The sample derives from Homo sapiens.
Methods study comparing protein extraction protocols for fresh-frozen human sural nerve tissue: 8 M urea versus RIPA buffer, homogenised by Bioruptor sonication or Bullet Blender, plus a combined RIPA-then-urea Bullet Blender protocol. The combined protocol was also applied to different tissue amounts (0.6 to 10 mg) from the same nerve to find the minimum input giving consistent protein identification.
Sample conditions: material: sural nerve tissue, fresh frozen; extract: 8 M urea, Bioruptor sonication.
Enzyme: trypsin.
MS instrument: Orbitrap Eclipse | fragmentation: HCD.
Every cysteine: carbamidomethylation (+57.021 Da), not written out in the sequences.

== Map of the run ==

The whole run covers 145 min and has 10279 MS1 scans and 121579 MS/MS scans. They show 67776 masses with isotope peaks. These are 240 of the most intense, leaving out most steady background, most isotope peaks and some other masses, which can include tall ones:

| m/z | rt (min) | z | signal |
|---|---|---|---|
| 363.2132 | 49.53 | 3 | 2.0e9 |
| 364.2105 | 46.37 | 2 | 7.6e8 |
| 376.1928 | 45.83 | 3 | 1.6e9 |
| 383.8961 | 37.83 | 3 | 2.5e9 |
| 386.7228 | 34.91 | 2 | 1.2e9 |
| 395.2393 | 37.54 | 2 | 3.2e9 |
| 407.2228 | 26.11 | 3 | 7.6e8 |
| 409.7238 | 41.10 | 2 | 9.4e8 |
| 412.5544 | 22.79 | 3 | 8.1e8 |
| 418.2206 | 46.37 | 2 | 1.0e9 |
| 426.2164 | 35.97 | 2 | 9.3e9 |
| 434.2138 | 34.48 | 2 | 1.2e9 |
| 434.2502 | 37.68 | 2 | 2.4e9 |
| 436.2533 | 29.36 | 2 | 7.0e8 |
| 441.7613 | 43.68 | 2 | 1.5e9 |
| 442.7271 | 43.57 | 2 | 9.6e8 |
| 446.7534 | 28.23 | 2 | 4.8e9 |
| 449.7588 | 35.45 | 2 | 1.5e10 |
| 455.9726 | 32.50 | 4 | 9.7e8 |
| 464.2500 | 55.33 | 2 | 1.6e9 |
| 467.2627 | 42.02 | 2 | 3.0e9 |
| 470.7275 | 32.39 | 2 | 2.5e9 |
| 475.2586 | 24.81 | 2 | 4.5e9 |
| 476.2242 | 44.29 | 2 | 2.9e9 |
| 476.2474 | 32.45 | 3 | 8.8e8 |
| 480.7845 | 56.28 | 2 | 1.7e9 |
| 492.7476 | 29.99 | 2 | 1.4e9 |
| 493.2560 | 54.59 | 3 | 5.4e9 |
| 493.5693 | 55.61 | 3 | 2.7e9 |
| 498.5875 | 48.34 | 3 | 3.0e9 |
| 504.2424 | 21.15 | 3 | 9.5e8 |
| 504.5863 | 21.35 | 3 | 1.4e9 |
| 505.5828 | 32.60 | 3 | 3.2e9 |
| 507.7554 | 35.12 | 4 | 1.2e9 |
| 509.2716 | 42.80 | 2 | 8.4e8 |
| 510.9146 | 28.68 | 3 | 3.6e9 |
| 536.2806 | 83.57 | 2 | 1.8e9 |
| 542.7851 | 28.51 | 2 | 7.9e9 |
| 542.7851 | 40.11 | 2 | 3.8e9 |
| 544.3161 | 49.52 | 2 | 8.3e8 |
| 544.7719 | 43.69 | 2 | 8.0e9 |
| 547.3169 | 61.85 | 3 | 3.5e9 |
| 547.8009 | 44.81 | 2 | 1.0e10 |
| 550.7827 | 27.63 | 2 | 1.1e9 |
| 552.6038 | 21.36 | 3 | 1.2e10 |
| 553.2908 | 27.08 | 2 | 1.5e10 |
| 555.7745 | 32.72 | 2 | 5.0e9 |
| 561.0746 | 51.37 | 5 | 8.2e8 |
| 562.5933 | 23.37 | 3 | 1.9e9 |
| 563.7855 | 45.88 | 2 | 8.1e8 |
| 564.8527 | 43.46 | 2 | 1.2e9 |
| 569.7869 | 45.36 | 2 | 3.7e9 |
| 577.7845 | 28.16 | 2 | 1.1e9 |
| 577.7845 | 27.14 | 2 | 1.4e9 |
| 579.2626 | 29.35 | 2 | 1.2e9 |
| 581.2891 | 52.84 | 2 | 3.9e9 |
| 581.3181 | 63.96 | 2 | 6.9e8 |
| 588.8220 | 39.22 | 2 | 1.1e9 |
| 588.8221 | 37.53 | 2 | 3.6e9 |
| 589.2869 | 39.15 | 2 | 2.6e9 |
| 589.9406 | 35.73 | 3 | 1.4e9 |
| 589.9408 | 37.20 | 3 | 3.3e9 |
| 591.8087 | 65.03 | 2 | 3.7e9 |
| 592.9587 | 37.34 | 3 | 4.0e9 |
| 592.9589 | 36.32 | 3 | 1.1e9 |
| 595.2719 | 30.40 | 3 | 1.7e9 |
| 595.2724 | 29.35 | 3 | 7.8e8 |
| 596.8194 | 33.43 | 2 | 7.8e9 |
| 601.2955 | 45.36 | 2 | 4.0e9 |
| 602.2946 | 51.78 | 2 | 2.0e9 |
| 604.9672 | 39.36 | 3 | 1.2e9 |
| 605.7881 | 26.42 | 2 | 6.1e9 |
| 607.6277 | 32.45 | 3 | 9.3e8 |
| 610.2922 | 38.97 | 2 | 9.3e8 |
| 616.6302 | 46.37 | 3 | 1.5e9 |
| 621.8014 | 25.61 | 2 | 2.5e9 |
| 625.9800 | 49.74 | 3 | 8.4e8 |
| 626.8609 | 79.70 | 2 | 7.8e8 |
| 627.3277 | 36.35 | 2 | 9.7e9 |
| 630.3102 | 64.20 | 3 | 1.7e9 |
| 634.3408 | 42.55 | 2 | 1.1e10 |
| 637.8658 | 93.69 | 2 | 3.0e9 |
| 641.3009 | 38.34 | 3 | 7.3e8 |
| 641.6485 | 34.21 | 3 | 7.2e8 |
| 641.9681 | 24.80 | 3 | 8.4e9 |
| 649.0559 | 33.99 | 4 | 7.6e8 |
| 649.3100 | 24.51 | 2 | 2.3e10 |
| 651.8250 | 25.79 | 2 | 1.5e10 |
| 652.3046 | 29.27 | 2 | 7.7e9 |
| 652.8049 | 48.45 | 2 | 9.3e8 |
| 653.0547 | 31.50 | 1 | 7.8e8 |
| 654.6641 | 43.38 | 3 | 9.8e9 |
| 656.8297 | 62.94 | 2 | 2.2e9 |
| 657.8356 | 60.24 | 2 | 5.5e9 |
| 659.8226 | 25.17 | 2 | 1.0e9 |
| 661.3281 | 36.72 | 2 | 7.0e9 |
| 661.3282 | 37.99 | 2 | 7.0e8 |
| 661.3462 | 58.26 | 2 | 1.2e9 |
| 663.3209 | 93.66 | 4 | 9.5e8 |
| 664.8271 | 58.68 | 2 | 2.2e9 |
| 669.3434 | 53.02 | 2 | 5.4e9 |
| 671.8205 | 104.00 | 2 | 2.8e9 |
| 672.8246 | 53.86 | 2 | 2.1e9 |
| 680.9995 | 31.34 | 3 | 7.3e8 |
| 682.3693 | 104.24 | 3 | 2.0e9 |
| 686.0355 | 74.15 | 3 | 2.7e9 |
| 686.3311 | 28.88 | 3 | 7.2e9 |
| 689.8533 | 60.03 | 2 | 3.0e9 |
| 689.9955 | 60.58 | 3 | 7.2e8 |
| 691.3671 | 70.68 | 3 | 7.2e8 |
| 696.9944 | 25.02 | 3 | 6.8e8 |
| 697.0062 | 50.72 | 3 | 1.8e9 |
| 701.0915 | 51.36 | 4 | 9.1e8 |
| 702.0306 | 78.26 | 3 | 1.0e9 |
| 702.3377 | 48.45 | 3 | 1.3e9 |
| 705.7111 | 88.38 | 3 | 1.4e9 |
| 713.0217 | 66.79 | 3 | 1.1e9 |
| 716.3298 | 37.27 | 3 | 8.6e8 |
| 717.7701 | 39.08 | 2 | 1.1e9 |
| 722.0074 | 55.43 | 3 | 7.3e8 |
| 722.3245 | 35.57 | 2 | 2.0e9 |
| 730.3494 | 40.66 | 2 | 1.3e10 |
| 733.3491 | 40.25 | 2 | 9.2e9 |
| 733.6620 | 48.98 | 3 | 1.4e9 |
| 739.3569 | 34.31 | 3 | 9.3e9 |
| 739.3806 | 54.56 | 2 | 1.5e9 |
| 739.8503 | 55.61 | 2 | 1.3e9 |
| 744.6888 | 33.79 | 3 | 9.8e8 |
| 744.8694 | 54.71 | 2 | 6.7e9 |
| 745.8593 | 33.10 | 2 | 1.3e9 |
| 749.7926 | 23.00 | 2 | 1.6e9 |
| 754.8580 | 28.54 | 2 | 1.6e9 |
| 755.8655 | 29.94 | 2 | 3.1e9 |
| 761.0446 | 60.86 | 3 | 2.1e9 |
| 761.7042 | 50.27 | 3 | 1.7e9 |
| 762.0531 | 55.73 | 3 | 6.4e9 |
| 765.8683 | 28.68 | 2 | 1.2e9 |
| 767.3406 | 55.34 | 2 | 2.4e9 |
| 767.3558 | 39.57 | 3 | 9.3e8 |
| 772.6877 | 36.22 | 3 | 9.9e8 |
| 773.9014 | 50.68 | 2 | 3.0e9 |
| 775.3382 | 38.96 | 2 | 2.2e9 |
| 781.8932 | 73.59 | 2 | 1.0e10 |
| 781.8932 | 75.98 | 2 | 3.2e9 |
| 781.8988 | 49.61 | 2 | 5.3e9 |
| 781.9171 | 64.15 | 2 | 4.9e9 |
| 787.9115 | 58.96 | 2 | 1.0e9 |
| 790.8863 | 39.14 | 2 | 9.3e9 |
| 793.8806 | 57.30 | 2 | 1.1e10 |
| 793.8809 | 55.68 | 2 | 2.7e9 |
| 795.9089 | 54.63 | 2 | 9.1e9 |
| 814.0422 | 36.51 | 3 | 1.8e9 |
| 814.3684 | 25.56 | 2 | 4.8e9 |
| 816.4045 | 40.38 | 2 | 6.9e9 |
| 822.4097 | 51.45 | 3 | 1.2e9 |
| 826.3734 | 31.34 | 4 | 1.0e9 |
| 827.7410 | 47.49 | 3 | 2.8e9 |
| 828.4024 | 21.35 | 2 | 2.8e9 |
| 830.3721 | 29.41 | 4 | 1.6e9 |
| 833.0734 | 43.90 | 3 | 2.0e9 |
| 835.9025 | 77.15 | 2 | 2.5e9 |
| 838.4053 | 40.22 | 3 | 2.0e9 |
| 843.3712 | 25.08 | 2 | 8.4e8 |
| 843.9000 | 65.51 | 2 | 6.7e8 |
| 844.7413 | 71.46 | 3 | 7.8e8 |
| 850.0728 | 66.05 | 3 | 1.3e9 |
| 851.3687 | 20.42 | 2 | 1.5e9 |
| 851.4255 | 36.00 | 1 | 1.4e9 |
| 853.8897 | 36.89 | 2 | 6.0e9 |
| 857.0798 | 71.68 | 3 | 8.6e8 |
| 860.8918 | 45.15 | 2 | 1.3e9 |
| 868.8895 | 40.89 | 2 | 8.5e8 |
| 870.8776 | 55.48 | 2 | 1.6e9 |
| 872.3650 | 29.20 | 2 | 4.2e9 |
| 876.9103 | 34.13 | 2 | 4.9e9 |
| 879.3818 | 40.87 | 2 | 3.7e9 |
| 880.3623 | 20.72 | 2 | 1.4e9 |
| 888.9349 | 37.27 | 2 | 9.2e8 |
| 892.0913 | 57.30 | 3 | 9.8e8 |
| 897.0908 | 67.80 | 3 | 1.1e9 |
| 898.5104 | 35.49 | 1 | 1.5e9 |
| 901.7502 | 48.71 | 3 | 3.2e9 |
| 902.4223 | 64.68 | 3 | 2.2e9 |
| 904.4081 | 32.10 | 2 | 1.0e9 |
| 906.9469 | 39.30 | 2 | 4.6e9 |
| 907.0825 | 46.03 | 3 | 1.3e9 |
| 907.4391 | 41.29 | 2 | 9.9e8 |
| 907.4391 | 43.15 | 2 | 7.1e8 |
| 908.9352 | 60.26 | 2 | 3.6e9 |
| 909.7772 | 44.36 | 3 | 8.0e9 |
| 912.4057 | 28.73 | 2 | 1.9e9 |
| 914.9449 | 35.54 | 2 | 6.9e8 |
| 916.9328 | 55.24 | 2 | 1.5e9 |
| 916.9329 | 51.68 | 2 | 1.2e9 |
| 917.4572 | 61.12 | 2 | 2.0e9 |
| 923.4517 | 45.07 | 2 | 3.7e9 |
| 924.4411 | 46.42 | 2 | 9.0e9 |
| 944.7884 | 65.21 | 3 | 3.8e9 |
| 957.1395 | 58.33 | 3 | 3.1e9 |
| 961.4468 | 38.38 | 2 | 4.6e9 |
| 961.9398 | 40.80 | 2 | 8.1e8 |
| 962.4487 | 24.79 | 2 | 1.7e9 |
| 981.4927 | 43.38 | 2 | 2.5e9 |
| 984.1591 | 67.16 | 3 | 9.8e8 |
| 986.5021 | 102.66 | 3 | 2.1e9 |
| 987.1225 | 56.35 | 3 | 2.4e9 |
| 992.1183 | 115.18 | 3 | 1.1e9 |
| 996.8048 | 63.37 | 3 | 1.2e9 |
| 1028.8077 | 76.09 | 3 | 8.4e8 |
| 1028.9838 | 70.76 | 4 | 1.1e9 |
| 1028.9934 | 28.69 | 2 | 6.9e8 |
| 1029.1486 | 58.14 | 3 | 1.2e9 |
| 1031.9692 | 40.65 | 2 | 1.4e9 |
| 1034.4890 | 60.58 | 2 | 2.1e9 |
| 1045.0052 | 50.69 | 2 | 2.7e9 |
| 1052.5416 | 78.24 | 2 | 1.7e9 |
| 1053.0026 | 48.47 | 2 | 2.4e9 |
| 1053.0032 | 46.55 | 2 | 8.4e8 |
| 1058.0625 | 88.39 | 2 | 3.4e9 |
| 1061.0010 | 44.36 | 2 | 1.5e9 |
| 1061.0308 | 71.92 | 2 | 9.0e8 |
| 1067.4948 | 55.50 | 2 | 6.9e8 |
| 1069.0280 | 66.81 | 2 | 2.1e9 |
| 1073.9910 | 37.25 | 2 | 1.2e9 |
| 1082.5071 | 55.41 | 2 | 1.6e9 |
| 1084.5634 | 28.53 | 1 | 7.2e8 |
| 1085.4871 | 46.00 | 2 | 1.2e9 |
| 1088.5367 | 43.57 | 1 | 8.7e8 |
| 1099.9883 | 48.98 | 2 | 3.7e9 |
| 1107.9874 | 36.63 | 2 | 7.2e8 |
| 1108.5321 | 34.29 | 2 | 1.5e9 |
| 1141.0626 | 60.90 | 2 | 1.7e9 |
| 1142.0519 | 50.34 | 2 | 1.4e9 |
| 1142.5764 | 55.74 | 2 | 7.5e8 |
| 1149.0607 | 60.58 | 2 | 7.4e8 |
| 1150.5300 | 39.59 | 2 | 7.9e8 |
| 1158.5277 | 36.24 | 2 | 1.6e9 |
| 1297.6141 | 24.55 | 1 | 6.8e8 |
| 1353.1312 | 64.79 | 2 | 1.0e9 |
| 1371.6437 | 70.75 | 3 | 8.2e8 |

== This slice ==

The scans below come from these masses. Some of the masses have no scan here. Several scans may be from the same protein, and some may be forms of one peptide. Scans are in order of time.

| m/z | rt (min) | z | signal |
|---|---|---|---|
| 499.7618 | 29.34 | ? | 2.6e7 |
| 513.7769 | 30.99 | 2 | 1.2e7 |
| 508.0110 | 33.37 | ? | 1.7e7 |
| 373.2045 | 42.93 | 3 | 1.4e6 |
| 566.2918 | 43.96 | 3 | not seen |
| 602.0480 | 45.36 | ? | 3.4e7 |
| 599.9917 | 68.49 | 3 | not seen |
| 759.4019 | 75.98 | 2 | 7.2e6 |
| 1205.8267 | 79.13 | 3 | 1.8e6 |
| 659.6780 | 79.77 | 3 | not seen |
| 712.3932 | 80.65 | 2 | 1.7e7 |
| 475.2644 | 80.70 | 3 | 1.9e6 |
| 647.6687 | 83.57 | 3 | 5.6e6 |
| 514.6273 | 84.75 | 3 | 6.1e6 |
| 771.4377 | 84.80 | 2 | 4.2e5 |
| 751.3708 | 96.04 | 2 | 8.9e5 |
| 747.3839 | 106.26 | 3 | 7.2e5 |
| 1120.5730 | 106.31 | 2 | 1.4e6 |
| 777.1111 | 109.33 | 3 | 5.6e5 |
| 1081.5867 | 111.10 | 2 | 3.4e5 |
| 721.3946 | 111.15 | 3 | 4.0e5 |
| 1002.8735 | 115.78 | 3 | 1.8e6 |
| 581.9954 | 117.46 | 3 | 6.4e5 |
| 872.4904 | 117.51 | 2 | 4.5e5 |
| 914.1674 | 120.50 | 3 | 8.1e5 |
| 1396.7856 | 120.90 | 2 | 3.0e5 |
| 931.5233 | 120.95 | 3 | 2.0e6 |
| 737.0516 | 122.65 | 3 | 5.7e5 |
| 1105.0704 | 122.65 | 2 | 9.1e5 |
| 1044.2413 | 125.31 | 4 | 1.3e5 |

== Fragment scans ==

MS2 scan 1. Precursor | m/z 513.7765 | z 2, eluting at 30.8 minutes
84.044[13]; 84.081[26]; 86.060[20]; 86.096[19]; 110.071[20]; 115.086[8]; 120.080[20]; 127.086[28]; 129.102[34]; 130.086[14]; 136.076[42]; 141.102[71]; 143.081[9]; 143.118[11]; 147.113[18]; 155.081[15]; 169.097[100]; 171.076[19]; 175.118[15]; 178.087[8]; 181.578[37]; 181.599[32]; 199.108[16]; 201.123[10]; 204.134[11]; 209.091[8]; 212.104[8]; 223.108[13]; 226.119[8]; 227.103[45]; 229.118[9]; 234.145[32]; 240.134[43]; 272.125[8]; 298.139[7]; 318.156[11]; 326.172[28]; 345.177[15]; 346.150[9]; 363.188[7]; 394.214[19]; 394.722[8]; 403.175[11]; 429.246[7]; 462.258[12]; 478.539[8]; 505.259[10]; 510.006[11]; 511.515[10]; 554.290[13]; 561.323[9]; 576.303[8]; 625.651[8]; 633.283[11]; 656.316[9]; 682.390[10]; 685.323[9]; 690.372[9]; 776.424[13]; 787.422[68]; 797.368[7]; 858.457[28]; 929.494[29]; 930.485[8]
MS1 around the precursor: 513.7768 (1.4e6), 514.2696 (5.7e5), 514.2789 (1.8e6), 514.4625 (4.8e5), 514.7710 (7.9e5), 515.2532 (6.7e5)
Labelled peaks: 147.113 [y1]; 234.145 [y2]; 363.188 [y3]; 462.258 [y4]; 561.323 [y5]; 690.372 [y6]; 787.422 [y7]; 394.214 [y7^2]; 858.457 [y8]; 929.494 [y9]; 169.097 [b2]; 240.134 [b3]; 129.102 [y1-H2O]; 130.086 [y1-NH3]; 345.177 [y3-H2O]; 141.102 [a2]; 505.259 [precursor-NH3^2]; 115.086 [int AA-CO]; 143.081 [int AA]; 199.108 [int PE-CO]; 201.123 [int EV-CO]; 209.091 [int PE-H2O]; 227.103 [int PE]; 229.118 [int EV]; 298.139 [int APE]; 326.172 [int PEV]; 84.044 [immonium E-H2O]; 84.081 [immonium K-NH3]
Top candidate: PAAPEVVESK - almost certain

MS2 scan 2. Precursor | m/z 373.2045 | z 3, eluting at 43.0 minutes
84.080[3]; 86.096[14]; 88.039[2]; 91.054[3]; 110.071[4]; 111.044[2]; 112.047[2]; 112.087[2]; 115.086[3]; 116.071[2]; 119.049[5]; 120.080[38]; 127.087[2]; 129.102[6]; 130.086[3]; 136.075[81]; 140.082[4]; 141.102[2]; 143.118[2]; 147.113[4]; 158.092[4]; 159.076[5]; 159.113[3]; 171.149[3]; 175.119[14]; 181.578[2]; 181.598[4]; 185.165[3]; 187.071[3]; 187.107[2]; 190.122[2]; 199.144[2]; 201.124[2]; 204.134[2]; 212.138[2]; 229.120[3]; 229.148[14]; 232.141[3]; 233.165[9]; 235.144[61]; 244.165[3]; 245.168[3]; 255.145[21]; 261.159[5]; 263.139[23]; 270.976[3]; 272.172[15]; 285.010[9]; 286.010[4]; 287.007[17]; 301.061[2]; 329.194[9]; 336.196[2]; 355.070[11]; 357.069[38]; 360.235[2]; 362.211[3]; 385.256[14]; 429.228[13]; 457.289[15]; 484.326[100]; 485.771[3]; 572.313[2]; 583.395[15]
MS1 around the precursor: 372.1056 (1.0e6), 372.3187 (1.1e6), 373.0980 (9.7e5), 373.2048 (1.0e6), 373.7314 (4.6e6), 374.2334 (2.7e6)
Labelled peaks: 147.113 [y1]; 360.235 [y3]; 457.289 [y4]; 229.148 [y4^2]; 572.313 [y5]; 336.196 [y6^2]; 429.228 [y8^2]; 485.771 [y9^2]; 261.159 [b2]; 129.102 [y1-H2O]; 130.086 [y1-NH3]; 233.165 [a2]; 84.080 [immonium K-NH3]; 86.096 [immonium L/I]; 88.039 [immonium D]; 112.087 [immonium R-NH3]; 120.080 [immonium F]
Top candidate: FLDAVDPGRK - almost certain

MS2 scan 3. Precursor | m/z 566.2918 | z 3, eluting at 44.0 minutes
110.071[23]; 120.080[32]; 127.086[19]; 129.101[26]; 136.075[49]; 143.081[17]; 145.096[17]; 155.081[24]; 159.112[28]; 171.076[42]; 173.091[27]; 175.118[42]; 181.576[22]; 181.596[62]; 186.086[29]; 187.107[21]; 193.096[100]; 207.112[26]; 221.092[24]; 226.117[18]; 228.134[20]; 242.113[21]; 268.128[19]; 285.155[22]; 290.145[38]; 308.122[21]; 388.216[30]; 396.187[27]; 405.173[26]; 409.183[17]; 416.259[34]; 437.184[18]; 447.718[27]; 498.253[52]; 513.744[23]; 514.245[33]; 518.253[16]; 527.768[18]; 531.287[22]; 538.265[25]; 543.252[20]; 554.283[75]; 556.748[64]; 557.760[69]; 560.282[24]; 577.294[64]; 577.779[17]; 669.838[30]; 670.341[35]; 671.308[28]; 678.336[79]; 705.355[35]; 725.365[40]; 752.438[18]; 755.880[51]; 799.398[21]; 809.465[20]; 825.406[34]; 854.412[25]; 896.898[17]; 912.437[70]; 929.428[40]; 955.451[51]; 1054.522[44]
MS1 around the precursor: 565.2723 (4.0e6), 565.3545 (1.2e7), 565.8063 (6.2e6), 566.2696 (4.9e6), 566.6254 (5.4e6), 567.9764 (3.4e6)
Labelled peaks: 175.118 [y1]; 416.259 [y4]; 531.287 [y5]; 725.365 [y7]; 854.412 [y8]; 955.451 [y9]; 1054.522 [y10]; 527.768 [y10^2]; 577.294 [y11^2]; 669.838 [y13^2]; 705.355 [y14^2]; 755.880 [y15^2]; 799.398 [y16^2]; 187.107 [b2]; 159.112 [a2]; 560.282 [precursor-H2O^3]; 285.155 [int GQV]; 110.071 [immonium H]; 670.341 [y13^2 isotope]
Top candidate: VSTAGQVVTEGHDAGLR - almost certain

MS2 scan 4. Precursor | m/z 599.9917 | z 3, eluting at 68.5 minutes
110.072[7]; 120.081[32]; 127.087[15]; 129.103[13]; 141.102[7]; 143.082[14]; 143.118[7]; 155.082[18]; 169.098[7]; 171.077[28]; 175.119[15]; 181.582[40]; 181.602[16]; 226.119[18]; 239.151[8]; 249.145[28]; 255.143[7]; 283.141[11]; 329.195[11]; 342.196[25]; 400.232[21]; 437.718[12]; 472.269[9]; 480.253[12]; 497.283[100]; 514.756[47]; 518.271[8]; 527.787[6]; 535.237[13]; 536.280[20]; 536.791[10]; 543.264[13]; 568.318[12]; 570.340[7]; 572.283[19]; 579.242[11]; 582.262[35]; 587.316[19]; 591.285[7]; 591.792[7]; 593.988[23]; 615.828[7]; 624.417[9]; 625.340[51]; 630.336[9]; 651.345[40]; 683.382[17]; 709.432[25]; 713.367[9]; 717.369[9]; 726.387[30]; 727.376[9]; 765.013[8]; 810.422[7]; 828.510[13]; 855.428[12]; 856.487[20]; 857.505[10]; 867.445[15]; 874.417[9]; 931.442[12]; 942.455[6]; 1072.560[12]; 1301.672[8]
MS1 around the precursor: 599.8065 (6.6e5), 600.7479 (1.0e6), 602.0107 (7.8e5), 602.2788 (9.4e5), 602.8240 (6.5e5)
Labelled peaks: 175.119 [y1]; 400.232 [y4]; 497.283 [y5]; 249.145 [y5^2]; 568.318 [y6]; 625.340 [y7]; 726.387 [y8]; 855.428 [y9]; 942.455 [y10]; 709.432 [b7]; 856.487 [b8]; 472.269 [b9^2]; 1072.560 [b10]; 536.791 [b10^2]; 587.316 [b11^2]; 615.828 [b12^2]; 1301.672 [b13]; 651.345 [b13^2]; 480.253 [y5-NH3]; 239.151 [b2-NH3]; 120.081 [b2-NH3^2]; 527.787 [b10-H2O^2]; 828.510 [a8]; 593.988 [precursor-H2O^3]; 127.087 [int PG-CO]; 141.102 [int AP-CO]; 155.082 [int PG]; 169.098 [int AP]; 226.119 [int GAP]; 283.141 [int GAPG]
Top candidate: VRLPSVGFSETGAPGPAR - almost certain

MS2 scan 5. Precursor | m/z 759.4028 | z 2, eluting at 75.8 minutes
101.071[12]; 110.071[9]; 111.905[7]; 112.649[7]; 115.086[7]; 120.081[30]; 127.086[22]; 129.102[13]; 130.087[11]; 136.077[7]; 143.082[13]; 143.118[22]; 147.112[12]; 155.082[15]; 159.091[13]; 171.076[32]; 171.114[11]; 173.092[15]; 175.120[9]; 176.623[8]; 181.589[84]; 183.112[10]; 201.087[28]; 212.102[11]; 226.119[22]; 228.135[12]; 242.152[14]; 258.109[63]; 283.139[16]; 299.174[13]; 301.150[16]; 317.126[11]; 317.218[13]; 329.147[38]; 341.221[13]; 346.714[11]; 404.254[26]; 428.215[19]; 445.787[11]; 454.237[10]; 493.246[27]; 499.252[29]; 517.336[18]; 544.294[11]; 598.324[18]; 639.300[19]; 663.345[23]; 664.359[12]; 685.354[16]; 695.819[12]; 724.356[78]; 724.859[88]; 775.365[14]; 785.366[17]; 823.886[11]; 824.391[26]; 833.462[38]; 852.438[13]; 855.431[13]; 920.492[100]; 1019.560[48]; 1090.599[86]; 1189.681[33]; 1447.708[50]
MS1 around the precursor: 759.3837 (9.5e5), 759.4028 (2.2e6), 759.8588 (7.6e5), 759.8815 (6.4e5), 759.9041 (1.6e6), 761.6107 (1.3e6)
Labelled peaks: 147.112 [y1]; 317.218 [y3]; 404.254 [y4]; 517.336 [y5]; 833.462 [y8]; 920.492 [y9]; 1019.560 [y10]; 1090.599 [y11]; 1189.681 [y12]; 201.087 [b2]; 258.109 [b3]; 329.147 [b4]; 428.215 [b5]; 499.252 [b6]; 598.324 [b7]; 685.354 [b8]; 129.102 [y1-H2O]; 130.087 [y1-NH3]; 724.356 [b9-H2O]; 173.092 [a2]; 301.150 [a4]; 143.118 [int AV-CO]; 171.114 [int AV]; 228.135 [int GAV]; 242.152 [int QL]; 299.174 [int GAVA]; 341.221 [int AVAV]; 101.071 [immonium Q]
Top candidate: AEGAVAVSGMQLSGLK - almost certain

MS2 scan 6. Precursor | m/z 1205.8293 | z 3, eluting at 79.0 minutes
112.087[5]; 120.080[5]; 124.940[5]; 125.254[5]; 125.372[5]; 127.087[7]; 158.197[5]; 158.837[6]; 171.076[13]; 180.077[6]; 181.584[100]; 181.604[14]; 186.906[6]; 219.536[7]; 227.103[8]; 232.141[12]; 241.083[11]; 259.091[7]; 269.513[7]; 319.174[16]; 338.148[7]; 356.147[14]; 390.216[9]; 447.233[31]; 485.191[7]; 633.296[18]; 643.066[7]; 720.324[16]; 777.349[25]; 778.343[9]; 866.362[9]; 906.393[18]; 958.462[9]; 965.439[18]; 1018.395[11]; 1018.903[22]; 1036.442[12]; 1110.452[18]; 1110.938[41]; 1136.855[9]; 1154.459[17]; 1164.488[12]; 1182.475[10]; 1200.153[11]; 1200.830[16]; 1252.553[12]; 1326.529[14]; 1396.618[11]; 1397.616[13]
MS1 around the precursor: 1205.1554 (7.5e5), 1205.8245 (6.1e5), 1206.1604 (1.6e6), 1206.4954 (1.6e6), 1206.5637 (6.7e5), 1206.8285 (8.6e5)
Labelled peaks: 232.141 [y2]; 319.174 [y3]; 390.216 [y4]; 447.233 [y5]; 633.296 [y7]; 720.324 [y8]; 777.349 [y9]; 906.393 [y10]; 1164.488 [y12]; 1018.395 [y19^2]; 1110.452 [y21^2]; 1182.475 [y23^2]; 866.362 [b8]; 965.439 [b9]; 1252.553 [b12]; 1396.618 [b14]; 1200.153 [precursor-NH3^3]; 356.147 [int PEE]; 485.191 [int PEEE]; 112.087 [immonium R-NH3]; 120.080 [immonium F]; 1018.903 [y19^2 isotope]; 1397.616 [b14 isotope]
Top candidate: VGFSQSEMVTGEGSPSPEEEEEEEEEGSGEGASGR - highly likely

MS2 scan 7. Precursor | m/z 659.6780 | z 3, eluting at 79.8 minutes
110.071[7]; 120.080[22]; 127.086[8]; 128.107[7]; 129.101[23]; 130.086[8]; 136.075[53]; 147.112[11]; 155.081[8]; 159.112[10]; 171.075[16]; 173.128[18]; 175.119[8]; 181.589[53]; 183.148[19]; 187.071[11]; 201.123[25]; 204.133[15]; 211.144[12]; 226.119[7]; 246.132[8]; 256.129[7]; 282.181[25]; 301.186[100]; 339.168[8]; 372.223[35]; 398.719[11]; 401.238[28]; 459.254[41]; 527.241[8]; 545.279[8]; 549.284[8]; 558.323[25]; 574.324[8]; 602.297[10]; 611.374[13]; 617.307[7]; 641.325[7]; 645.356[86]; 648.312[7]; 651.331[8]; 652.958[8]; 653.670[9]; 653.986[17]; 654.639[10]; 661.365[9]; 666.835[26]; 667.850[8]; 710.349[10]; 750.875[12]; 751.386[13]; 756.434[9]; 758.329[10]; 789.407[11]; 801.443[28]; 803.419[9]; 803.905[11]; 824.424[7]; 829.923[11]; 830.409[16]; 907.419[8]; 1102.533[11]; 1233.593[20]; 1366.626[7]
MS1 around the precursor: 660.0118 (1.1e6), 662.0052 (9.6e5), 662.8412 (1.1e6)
Labelled peaks: 147.112 [y1]; 204.133 [y2]; 301.186 [y3]; 372.223 [y4]; 459.254 [y5]; 558.323 [y6]; 645.356 [y7]; 801.443 [y9]; 1102.533 [y12]; 602.297 [y13^2]; 201.123 [b2]; 401.238 [b4]; 611.374 [b6]; 1233.593 [b12]; 129.101 [y1-H2O]; 130.086 [y1-NH3]; 830.409 [y17-H2O^2]; 282.181 [b3-H2O]; 756.434 [b7-H2O]; 173.128 [a2]; 653.670 [precursor-H2O^3]; 127.086 [int PG-CO]; 155.081 [int PG]; 183.148 [int PI-CO]; 187.071 [int GE]; 211.144 [int PI]; 226.119 [int APG]; 256.129 [int SAP]; 136.075 [immonium Y]
Top candidate: VTVTPIYTDGEGVSVSAPGK - almost certain

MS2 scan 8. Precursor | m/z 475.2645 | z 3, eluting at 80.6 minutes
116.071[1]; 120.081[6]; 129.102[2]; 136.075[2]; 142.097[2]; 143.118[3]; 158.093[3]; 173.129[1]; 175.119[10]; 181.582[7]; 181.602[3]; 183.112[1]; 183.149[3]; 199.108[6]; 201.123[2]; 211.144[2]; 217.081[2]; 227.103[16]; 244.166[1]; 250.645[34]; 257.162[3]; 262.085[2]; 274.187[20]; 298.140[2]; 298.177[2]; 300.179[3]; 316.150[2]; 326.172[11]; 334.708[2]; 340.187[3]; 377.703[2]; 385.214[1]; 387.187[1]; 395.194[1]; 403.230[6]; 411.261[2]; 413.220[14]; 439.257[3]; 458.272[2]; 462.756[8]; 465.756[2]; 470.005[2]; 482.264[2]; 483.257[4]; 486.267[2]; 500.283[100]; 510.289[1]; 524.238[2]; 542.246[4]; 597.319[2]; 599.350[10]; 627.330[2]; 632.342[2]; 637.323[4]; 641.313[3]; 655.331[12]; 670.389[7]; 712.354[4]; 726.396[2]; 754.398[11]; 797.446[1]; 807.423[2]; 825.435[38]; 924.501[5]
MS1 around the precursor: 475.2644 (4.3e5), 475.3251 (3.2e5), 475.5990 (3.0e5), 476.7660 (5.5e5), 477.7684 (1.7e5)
Labelled peaks: 175.119 [y1]; 274.187 [y2]; 403.230 [y3]; 500.283 [y4]; 250.645 [y4^2]; 599.350 [y5]; 300.179 [y5^2]; 670.389 [y6]; 211.144 [b2]; 340.187 [b3]; 439.257 [b4]; 655.331 [b6]; 754.398 [b7]; 825.435 [b8]; 924.501 [b9]; 158.093 [y1-NH3]; 257.162 [y2-NH3]; 483.257 [y4-NH3]; 637.323 [b6-H2O]; 807.423 [b8-H2O]; 183.149 [a2]; 411.261 [a4]; 627.330 [a6]; 797.446 [a8]; 199.108 [int PE-CO]; 217.081 [int SE]; 227.103 [int PE]; 298.140 [int EVS-H2O]; 316.150 [int EVS]; 326.172 [int PEV]; 387.187 [int SEVA]; 542.246 [int PEVSE]; 641.313 [int PEVSEV]
Top candidate: LPEVSEVAVPEVR - almost certain

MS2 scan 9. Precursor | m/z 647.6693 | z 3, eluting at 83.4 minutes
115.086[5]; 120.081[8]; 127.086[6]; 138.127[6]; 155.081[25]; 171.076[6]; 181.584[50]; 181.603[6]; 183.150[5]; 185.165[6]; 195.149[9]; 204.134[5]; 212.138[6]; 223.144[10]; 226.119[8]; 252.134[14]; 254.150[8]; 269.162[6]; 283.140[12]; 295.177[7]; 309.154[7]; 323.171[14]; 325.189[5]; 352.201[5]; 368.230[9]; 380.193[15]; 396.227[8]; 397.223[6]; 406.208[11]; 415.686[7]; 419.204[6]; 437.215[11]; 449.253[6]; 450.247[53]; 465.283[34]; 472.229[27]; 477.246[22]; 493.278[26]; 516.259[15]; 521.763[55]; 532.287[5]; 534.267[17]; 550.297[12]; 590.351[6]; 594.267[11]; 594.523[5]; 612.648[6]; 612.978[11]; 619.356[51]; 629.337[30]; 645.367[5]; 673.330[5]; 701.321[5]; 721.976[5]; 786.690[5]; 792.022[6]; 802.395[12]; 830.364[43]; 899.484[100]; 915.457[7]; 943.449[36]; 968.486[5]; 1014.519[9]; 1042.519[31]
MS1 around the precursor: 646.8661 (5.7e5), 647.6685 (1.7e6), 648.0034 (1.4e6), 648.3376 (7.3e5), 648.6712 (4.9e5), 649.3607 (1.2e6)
Labelled peaks: 204.134 [y2]; 899.484 [y9]; 450.247 [y9^2]; 701.321 [b7]; 830.364 [b8]; 415.686 [b8^2]; 943.449 [b9]; 472.229 [b9^2]; 1042.519 [b10]; 521.763 [b10^2]; 673.330 [a7]; 915.457 [a9]; 1014.519 [a10]; 254.150 [int VPG]; 325.189 [int PGVA]
Top candidate: GRDTEAAELVPGVAELEGK - highly likely

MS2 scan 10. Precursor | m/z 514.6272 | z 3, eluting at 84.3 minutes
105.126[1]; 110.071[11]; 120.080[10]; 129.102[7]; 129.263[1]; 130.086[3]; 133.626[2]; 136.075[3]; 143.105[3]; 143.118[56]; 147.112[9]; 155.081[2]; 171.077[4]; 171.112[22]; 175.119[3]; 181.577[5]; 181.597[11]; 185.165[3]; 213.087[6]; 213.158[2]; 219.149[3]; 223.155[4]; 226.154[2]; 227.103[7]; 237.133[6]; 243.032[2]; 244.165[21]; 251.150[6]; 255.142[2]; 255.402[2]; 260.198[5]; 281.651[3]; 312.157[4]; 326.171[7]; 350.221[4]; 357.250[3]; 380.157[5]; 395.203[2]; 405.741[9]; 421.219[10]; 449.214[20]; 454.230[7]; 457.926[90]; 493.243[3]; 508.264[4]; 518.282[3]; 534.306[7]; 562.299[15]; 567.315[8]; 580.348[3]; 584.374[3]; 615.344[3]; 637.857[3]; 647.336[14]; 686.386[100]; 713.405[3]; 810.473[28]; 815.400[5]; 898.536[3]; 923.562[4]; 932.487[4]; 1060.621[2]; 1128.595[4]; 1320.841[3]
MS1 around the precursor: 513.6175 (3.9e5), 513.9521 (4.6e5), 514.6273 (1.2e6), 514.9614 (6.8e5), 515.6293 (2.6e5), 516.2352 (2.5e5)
Labelled peaks: 147.112 [y1]; 244.165 [y2]; 357.250 [y3]; 584.374 [y5]; 713.405 [y6]; 810.473 [y7]; 405.741 [y7^2]; 923.562 [y8]; 1060.621 [y9]; 580.348 [y10^2]; 637.857 [y11^2]; 686.386 [y12^2]; 457.926 [y12^3]; 171.112 [b2]; 129.102 [y1-H2O]; 130.086 [y1-NH3]; 226.154 [y2-H2O]; 143.118 [a2]; 213.087 [int PD]; 223.155 [int HL-CO]; 227.103 [int PE]; 237.133 [int VH]; 251.150 [int HL]; 312.157 [int VPD]; 326.171 [int PEV]; 350.221 [int VHL]; 449.214 [int PDVH]; 454.230 [int PEVQ]; 562.299 [int PDVHL]; 567.315 [int PEVQL]; 110.071 [immonium H]
Top candidate: AVPDVHLPEVQLPK - almost certain

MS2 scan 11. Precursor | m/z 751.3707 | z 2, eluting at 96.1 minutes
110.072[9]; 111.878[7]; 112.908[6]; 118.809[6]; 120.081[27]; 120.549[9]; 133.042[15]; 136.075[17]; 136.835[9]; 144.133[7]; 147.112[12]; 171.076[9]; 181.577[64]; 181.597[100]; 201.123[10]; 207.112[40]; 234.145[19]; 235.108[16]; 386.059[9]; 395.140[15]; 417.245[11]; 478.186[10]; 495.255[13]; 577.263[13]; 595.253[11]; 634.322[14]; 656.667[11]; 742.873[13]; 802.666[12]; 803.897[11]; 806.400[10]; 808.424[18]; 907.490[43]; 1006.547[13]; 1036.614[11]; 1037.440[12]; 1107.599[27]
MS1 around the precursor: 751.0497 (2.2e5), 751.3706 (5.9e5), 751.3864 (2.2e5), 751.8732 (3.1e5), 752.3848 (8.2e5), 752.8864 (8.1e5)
Labelled peaks: 147.112 [y1]; 234.145 [y2]; 495.255 [y4]; 808.424 [y7]; 907.490 [y8]; 1006.547 [y9]; 1107.599 [y10]; 634.322 [y11^2]; 235.108 [b2]; 395.140 [b3]; 595.253 [b5]; 207.112 [a2]; 201.123 [int TV]; 120.081 [immonium F]; 133.042 [immonium C(cam)]
Top candidate: SFCTVVDVVNFSK - almost certain

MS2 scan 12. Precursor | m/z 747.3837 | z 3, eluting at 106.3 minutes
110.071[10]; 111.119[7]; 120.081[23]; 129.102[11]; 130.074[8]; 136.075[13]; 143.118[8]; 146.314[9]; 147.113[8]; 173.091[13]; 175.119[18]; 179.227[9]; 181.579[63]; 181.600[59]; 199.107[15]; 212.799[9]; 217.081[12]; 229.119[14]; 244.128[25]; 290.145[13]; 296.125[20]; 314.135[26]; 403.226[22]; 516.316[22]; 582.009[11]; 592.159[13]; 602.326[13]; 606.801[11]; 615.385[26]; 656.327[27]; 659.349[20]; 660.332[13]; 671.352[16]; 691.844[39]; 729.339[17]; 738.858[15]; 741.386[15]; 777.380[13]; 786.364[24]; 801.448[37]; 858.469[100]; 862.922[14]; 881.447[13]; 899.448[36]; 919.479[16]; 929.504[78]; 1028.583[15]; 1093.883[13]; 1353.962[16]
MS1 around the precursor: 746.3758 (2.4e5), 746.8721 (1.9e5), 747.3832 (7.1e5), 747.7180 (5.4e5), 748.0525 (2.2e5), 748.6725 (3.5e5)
Labelled peaks: 175.119 [y1]; 290.145 [y2]; 403.226 [y3]; 516.316 [y4]; 615.385 [y5]; 801.448 [y7]; 858.469 [y8]; 929.504 [y9]; 1028.583 [y10]; 671.352 [y13^2]; 173.091 [b2]; 244.128 [b3]; 786.364 [b8]; 899.448 [b9]; 881.447 [b9-H2O]; 741.386 [precursor-H2O^3]; 199.107 [int PT]; 217.081 [int TD]; 229.119 [int EV]; 296.125 [int PTD-H2O]; 314.135 [int PTD]
Top candidate: TAAINADELPTDVAGGEVLLDR - almost certain

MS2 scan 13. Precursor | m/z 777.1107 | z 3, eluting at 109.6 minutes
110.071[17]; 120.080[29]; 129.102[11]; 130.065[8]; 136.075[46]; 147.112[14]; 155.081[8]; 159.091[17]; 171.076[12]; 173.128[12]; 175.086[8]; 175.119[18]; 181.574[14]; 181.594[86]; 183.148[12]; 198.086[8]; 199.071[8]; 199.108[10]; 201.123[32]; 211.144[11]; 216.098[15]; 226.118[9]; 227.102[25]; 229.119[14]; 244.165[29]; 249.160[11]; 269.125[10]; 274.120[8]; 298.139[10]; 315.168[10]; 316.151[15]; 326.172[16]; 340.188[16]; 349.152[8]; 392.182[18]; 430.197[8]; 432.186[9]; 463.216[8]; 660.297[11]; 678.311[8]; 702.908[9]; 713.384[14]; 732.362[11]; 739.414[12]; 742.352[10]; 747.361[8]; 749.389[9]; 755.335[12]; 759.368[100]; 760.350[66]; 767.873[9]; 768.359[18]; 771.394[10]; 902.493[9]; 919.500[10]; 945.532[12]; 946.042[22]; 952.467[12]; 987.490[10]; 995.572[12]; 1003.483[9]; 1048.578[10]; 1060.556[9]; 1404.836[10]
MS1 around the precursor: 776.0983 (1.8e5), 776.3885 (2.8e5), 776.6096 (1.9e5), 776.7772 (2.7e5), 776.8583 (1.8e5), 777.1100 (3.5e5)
Labelled peaks: 147.112 [y1]; 244.165 [y2]; 1404.836 [y12]; 702.908 [y12^2]; 945.532 [y17^2]; 211.144 [b2]; 340.188 [b3]; 129.102 [y1-H2O]; 183.148 [a2]; 946.042 [y17^2 isotope]
Top candidate: LPEVSEVAVPEVRLPEVQLPK via the M+1 peak - more likely than not

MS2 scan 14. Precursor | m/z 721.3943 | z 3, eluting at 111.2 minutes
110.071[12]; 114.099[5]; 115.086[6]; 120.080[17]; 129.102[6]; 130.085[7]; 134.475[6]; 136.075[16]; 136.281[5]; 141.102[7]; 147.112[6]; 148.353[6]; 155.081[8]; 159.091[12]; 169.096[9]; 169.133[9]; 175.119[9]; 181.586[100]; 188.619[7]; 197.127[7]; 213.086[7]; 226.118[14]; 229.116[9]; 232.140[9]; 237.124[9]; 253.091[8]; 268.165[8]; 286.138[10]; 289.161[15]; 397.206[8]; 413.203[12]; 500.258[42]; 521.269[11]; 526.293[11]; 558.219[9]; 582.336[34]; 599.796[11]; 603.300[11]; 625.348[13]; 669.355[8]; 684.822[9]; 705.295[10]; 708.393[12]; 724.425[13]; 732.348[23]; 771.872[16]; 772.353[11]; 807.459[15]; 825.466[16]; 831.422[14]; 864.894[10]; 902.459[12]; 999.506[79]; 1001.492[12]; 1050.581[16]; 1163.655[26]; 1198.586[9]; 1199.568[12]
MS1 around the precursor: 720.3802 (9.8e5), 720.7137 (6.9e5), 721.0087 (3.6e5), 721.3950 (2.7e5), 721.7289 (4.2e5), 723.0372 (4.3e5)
Labelled peaks: 175.119 [y1]; 232.140 [y2]; 603.300 [y5]; 732.348 [y6]; 831.422 [y7]; 902.459 [y8]; 999.506 [y9]; 500.258 [y9^2]; 669.355 [y12^2]; 197.127 [b2]; 625.348 [b6]; 724.425 [b7]; 825.466 [b8]; 1050.581 [b10]; 1163.655 [b11]; 807.459 [b8-H2O]; 169.133 [a2]; 268.165 [int PAV]; 397.206 [int PAVE]; 413.203 [int PSVE]
Top candidate: VPSVEIVTPQLPAVEIEEGR - almost certain

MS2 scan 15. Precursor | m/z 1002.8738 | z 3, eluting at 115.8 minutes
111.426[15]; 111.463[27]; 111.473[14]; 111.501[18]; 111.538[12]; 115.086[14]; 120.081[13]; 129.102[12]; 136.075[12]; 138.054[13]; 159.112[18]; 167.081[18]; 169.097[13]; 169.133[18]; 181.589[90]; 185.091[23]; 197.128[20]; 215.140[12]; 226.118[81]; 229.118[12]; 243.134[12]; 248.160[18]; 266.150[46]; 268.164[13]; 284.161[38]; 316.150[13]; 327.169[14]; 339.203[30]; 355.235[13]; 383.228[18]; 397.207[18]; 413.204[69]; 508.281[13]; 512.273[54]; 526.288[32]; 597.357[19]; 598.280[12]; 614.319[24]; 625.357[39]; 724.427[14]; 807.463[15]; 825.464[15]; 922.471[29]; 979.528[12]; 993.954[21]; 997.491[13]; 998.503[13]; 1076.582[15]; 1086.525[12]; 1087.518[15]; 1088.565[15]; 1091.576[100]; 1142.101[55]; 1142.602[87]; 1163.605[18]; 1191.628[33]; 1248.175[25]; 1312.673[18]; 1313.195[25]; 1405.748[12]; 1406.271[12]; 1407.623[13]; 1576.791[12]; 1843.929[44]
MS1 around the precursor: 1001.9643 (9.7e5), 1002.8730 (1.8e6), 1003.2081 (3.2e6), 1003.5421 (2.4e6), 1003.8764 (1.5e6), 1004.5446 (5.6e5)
Against scan 14, this peptide measures about 844.44 Da heavier. Recurring here: that scan's b2, b6, b7 and b8. Shifted by that mass, divided by the ion's charge: scan 14's y2 to 1076.582 (y9 here), y6 to 1576.791 (y13 here), y9 to 1843.929 (y16 here), y9^2 to 922.471 (y16^2 here), y12^2 to 1091.576 (y19^2 here).
Labelled peaks: 248.160 [y2]; 1076.582 [y9]; 1576.791 [y13]; 1843.929 [y16]; 922.471 [y16^2]; 1091.576 [y19^2]; 1142.101 [y20^2]; 1191.628 [y21^2]; 1248.175 [y22^2]; 1405.748 [y25^2]; 197.128 [b2]; 284.161 [b3]; 383.228 [b4]; 512.273 [b5]; 625.357 [b6]; 724.427 [b7]; 825.464 [b8]; 129.102 [y1-H2O]; 266.150 [b3-H2O]; 807.463 [b8-H2O]; 169.133 [a2]; 355.235 [a4]; 597.357 [a6]; 167.081 [int PS-H2O]; 169.097 [int PA]; 185.091 [int PS]; 215.140 [int EI-CO]; 226.118 [int PQ]; 229.118 [int VE]; 243.134 [int EI]; 268.164 [int PAV]; 316.150 [int SVE]; 327.169 [int TPQ]; 339.203 [int PQL]; 397.207 [int PAVE]; 413.204 [int PSVE]; 526.288 [int PSVEI]; 1142.602 [y20^2 isotope]
Top candidate: VPSVEIVTPQLPAVEIEEGRLEMIETK - highly likely

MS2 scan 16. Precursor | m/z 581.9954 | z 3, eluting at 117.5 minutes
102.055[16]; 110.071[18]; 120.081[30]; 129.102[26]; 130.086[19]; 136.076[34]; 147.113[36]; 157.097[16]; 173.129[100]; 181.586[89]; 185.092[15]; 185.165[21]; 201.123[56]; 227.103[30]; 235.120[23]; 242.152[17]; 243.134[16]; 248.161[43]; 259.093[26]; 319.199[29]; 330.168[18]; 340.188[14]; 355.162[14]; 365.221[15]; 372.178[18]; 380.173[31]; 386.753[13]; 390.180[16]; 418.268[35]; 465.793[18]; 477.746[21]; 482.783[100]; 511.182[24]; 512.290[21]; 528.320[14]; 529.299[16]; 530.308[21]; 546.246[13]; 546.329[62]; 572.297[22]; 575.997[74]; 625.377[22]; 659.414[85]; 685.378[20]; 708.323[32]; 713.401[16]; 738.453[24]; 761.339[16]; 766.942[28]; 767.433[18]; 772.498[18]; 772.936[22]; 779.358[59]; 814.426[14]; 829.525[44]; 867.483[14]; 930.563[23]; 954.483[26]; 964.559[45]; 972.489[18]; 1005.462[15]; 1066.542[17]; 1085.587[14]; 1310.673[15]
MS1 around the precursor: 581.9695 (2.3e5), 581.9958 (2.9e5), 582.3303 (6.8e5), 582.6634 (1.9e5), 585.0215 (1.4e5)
Labelled peaks: 147.113 [y1]; 248.161 [y2]; 319.199 [y3]; 418.268 [y4]; 546.329 [y5]; 659.414 [y6]; 772.498 [y7]; 386.753 [y7^2]; 829.525 [y8]; 930.563 [y9]; 465.793 [y9^2]; 530.308 [y10^2]; 201.123 [b2]; 330.168 [b3]; 572.297 [b5]; 685.378 [b6]; 814.426 [b7]; 972.489 [b9]; 1085.587 [b10]; 129.102 [y1-H2O]; 130.086 [y1-NH3]; 528.320 [y5-H2O]; 529.299 [y5-NH3]; 954.483 [b9-H2O]; 173.129 [a2]; 575.997 [precursor-H2O^3]; 242.152 [int IQ]; 243.134 [int EL]; 259.093 [int EE]; 372.178 [int EEL]; 102.055 [immonium E]
Top candidate: TVEELLETGLIQVATK - almost certain
Likely co-fragmented peptide: HPYFYAPELLFFAK, 3+, precursor 581.63. Ions: 235.120 [b2]; 365.221 [y3]; 512.290 [y4]; 625.377 [y5]; 708.323 [b5]; 779.358 [b6]; 964.559 [y8]

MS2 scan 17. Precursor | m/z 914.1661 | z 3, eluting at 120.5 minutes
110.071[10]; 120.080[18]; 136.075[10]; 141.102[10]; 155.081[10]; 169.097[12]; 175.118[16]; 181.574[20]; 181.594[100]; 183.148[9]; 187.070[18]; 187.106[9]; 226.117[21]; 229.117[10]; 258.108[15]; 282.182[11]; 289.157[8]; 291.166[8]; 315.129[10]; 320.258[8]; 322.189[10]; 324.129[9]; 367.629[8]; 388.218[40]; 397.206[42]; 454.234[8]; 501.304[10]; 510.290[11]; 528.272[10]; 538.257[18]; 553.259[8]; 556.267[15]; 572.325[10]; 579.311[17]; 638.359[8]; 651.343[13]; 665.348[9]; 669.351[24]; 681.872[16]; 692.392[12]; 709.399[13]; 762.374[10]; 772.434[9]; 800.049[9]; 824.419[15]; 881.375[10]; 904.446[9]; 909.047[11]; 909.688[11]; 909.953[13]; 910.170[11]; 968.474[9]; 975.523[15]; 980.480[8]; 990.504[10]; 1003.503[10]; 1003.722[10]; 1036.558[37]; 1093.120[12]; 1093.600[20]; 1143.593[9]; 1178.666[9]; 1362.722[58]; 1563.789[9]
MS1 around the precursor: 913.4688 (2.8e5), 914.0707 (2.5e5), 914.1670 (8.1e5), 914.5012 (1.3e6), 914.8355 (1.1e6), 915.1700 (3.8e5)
Labelled peaks: 291.166 [y3]; 388.218 [y4]; 501.304 [y5]; 638.359 [y6]; 709.399 [y7]; 824.419 [y8]; 1362.722 [y13]; 681.872 [y13^2]; 1036.558 [y20^2]; 1093.120 [y21^2]; 315.129 [b4]; 556.267 [b7]; 669.351 [b8]; 187.106 [y2-NH3]; 538.257 [b7-H2O]; 651.343 [b8-H2O]; 258.108 [int AGE]; 282.182 [int LPA]; 322.189 [int AHL]; 324.129 [int DAH]; 397.206 [int PALD]; 510.290 [int PALDL]; 110.071 [immonium H]
Top candidate: GAGEAGLLPALDLSIPQLSLDAHLPSGK - highly likely

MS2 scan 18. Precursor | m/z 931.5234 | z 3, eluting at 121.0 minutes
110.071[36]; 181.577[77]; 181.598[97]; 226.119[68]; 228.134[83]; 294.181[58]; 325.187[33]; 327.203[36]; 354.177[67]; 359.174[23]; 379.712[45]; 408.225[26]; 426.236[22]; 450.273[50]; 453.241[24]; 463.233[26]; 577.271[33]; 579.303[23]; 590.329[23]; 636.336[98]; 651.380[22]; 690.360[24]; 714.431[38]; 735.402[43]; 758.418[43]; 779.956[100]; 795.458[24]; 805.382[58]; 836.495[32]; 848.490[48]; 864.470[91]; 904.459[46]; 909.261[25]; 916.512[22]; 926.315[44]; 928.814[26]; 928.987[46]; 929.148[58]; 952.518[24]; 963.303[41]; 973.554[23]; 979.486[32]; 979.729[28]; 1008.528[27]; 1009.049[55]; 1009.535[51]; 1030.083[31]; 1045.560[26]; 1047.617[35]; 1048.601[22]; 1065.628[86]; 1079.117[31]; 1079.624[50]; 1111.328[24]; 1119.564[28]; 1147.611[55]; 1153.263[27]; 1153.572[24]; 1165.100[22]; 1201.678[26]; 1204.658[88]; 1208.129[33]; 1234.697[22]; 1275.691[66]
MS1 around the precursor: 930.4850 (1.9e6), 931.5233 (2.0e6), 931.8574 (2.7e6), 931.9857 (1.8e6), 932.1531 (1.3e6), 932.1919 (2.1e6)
Labelled peaks: 294.181 [y2]; 450.273 [y4]; 636.336 [y6]; 735.402 [y7]; 848.490 [y8]; 1204.658 [y12]; 1275.691 [y13]; 864.470 [y18^2]; 228.134 [b2]; 327.203 [b3]; 651.380 [b6]; 1065.628 [b10]; 1047.617 [b10-H2O]; 1048.601 [b10-NH3]; 226.119 [int PGA]; 325.187 [int QVP]; 354.177 [int PGAQ]; 426.236 [int PQVT]
Top candidate: VQVPQVTLSLPGAQVAGGELLVGEGVFK - highly likely

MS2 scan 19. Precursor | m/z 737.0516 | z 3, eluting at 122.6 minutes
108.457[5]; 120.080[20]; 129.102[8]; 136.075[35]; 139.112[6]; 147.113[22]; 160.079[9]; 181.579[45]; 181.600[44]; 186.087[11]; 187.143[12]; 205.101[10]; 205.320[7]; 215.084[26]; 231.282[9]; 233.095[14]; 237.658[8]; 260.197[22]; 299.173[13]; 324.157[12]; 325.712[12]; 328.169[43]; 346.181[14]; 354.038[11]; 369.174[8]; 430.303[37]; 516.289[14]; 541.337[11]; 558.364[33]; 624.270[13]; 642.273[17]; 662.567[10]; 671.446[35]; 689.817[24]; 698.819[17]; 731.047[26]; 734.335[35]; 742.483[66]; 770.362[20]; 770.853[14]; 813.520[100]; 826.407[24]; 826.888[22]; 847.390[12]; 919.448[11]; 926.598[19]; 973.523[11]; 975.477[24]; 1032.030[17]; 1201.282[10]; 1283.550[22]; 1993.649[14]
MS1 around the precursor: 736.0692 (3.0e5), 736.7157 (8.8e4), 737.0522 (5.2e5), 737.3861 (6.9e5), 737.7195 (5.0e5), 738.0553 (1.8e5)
Labelled peaks: 147.113 [y1]; 260.197 [y2]; 187.143 [y3^2]; 430.303 [y4]; 558.364 [y5]; 671.446 [y6]; 742.483 [y7]; 813.520 [y8]; 926.598 [y9]; 233.095 [b2]; 346.181 [b3]; 516.289 [b5]; 847.390 [b8]; 1283.550 [b12]; 129.102 [y1-H2O]; 541.337 [y5-NH3]; 215.084 [b2-H2O]; 328.169 [b3-H2O]; 205.101 [a2]; 731.047 [precursor-H2O^3]; 186.087 [int QG]; 299.173 [int IQG]; 136.075 [immonium Y]
Top candidate: MTLVASEDYGDTLAAIQGLLK - almost certain

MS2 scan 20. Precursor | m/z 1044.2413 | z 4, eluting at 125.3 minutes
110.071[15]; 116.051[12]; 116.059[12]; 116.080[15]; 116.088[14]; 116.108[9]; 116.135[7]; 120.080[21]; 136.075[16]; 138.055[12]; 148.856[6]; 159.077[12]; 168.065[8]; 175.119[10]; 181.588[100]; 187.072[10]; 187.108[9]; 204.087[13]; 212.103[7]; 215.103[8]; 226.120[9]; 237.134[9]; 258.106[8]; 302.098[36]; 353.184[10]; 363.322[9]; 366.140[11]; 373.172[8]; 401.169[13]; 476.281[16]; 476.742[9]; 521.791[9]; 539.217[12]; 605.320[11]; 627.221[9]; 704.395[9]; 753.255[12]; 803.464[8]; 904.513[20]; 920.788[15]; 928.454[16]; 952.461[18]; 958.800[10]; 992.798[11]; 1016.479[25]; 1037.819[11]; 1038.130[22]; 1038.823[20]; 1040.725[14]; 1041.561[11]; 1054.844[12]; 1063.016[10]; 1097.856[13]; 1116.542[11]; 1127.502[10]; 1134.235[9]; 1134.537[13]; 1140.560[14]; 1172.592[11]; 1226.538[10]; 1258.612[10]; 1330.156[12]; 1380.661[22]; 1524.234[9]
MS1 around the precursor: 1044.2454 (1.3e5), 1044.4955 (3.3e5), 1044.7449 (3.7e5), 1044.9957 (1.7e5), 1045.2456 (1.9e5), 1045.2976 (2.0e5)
Labelled peaks: 175.119 [y1]; 476.281 [y4]; 605.320 [y5]; 704.395 [y6]; 803.464 [y7]; 904.513 [y8]; 1041.561 [y9]; 1172.592 [y10]; 1380.661 [y24^2]; 920.788 [y24^3]; 992.798 [y26^3]; 1524.234 [y27^2]; 1016.479 [y27^3]; 1258.612 [y33^3]; 187.072 [b2]; 302.098 [b3]; 401.169 [b4]; 1127.502 [b10]; 627.221 [b6-NH3]; 159.077 [a2]; 373.172 [a4]; 110.071 [immonium H]; 120.080 [immonium F]; 136.075 [immonium Y]
Top candidate: N[+0.9840]ADVNELQEIASEPDSTHVYNVAEFDLMHTVVESLTR - highly likely

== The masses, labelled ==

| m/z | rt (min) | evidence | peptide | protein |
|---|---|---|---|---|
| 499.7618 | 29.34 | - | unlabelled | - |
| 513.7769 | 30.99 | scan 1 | PAAPEVVESK | PRX |
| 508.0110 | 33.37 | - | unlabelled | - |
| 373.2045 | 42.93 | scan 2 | FLDAVDPGRK | SPTA1 |
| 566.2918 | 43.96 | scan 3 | VSTAGQVVTEGHDAGLR | PRX |
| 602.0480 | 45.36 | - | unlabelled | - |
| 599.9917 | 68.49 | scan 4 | VRLPSVGFSETGAPGPAR | PRX |
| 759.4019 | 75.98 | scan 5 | AEGAVAVSGMQLSGLK | PRX |
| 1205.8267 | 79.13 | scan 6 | VGFSQSEMVTGEGSPSPEEEEEEEEEGSGEGASGR | PRX |
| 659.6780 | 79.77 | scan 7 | VTVTPIYTDGEGVSVSAPGK | COL14A1 |
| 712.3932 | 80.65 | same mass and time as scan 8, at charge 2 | LPEVSEVAVPEVR | PRX |
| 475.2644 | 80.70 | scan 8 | LPEVSEVAVPEVR | PRX |
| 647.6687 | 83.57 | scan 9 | GRDTEAAELVPGVAELEGK | PRX |
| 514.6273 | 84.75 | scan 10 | AVPDVHLPEVQLPK | PRX |
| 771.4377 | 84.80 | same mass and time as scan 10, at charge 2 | AVPDVHLPEVQLPK | PRX |
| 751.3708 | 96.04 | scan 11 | SFCTVVDVVNFSK | FMOD |
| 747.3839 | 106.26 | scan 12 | TAAINADELPTDVAGGEVLLDR | SPTA1 |
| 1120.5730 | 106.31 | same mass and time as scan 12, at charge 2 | TAAINADELPTDVAGGEVLLDR | SPTA1 |
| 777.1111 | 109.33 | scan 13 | LPEVSEVAVPEVRLPEVQLPK via the M+1 peak (uncertain) | PRX, if the peptide is right |
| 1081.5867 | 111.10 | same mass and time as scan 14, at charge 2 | VPSVEIVTPQLPAVEIEEGR | PRX |
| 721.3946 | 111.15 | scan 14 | VPSVEIVTPQLPAVEIEEGR | PRX |
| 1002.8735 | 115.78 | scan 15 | VPSVEIVTPQLPAVEIEEGRLEMIETK | PRX |
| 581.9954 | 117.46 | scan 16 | TVEELLETGLIQVATK | KTN1 |
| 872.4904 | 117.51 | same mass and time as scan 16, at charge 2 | TVEELLETGLIQVATK | KTN1 |
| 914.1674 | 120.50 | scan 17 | GAGEAGLLPALDLSIPQLSLDAHLPSGK | PRX |
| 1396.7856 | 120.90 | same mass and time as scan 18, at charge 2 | VQVPQVTLSLPGAQVAGGELLVGEGVFK | PRX |
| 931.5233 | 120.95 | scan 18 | VQVPQVTLSLPGAQVAGGELLVGEGVFK | PRX |
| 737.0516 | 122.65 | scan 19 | MTLVASEDYGDTLAAIQGLLK | SPTAN1 |
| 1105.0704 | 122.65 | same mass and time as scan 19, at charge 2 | MTLVASEDYGDTLAAIQGLLK | SPTAN1 |
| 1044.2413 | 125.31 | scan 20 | N[+0.9840]ADVNELQEIASEPDSTHVYNVAEFDLMHTVVESLTR | COL14A1 |

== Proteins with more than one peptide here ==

- Scans 1, 3, 4, 5, 6, 8, 9, 10, 14, 15, 17 and 18: 12 peptides of Periaxin (PRX, Q9BXM0). These scans cover residues 405-414, 556-568, 612-625, 898-924, 979-1006, 1030-1048, 1112-1144, 1185-1212, 1336-1370 and 1435-1452 of its 1461 residues. Scan 13 may belong here too.
- Scans 2 and 12: 2 peptides of Spectrin alpha chain, erythrocytic 1 (SPTA1, P02549). These scans cover residues 390-411 and 2322-2331 of its 2419 residues.
- Scans 7 and 20: 2 peptides of Collagen alpha-1(XIV) chain (COL14A1, Q05707). These scans cover residues 296-332 and 806-825 of its 1796 residues.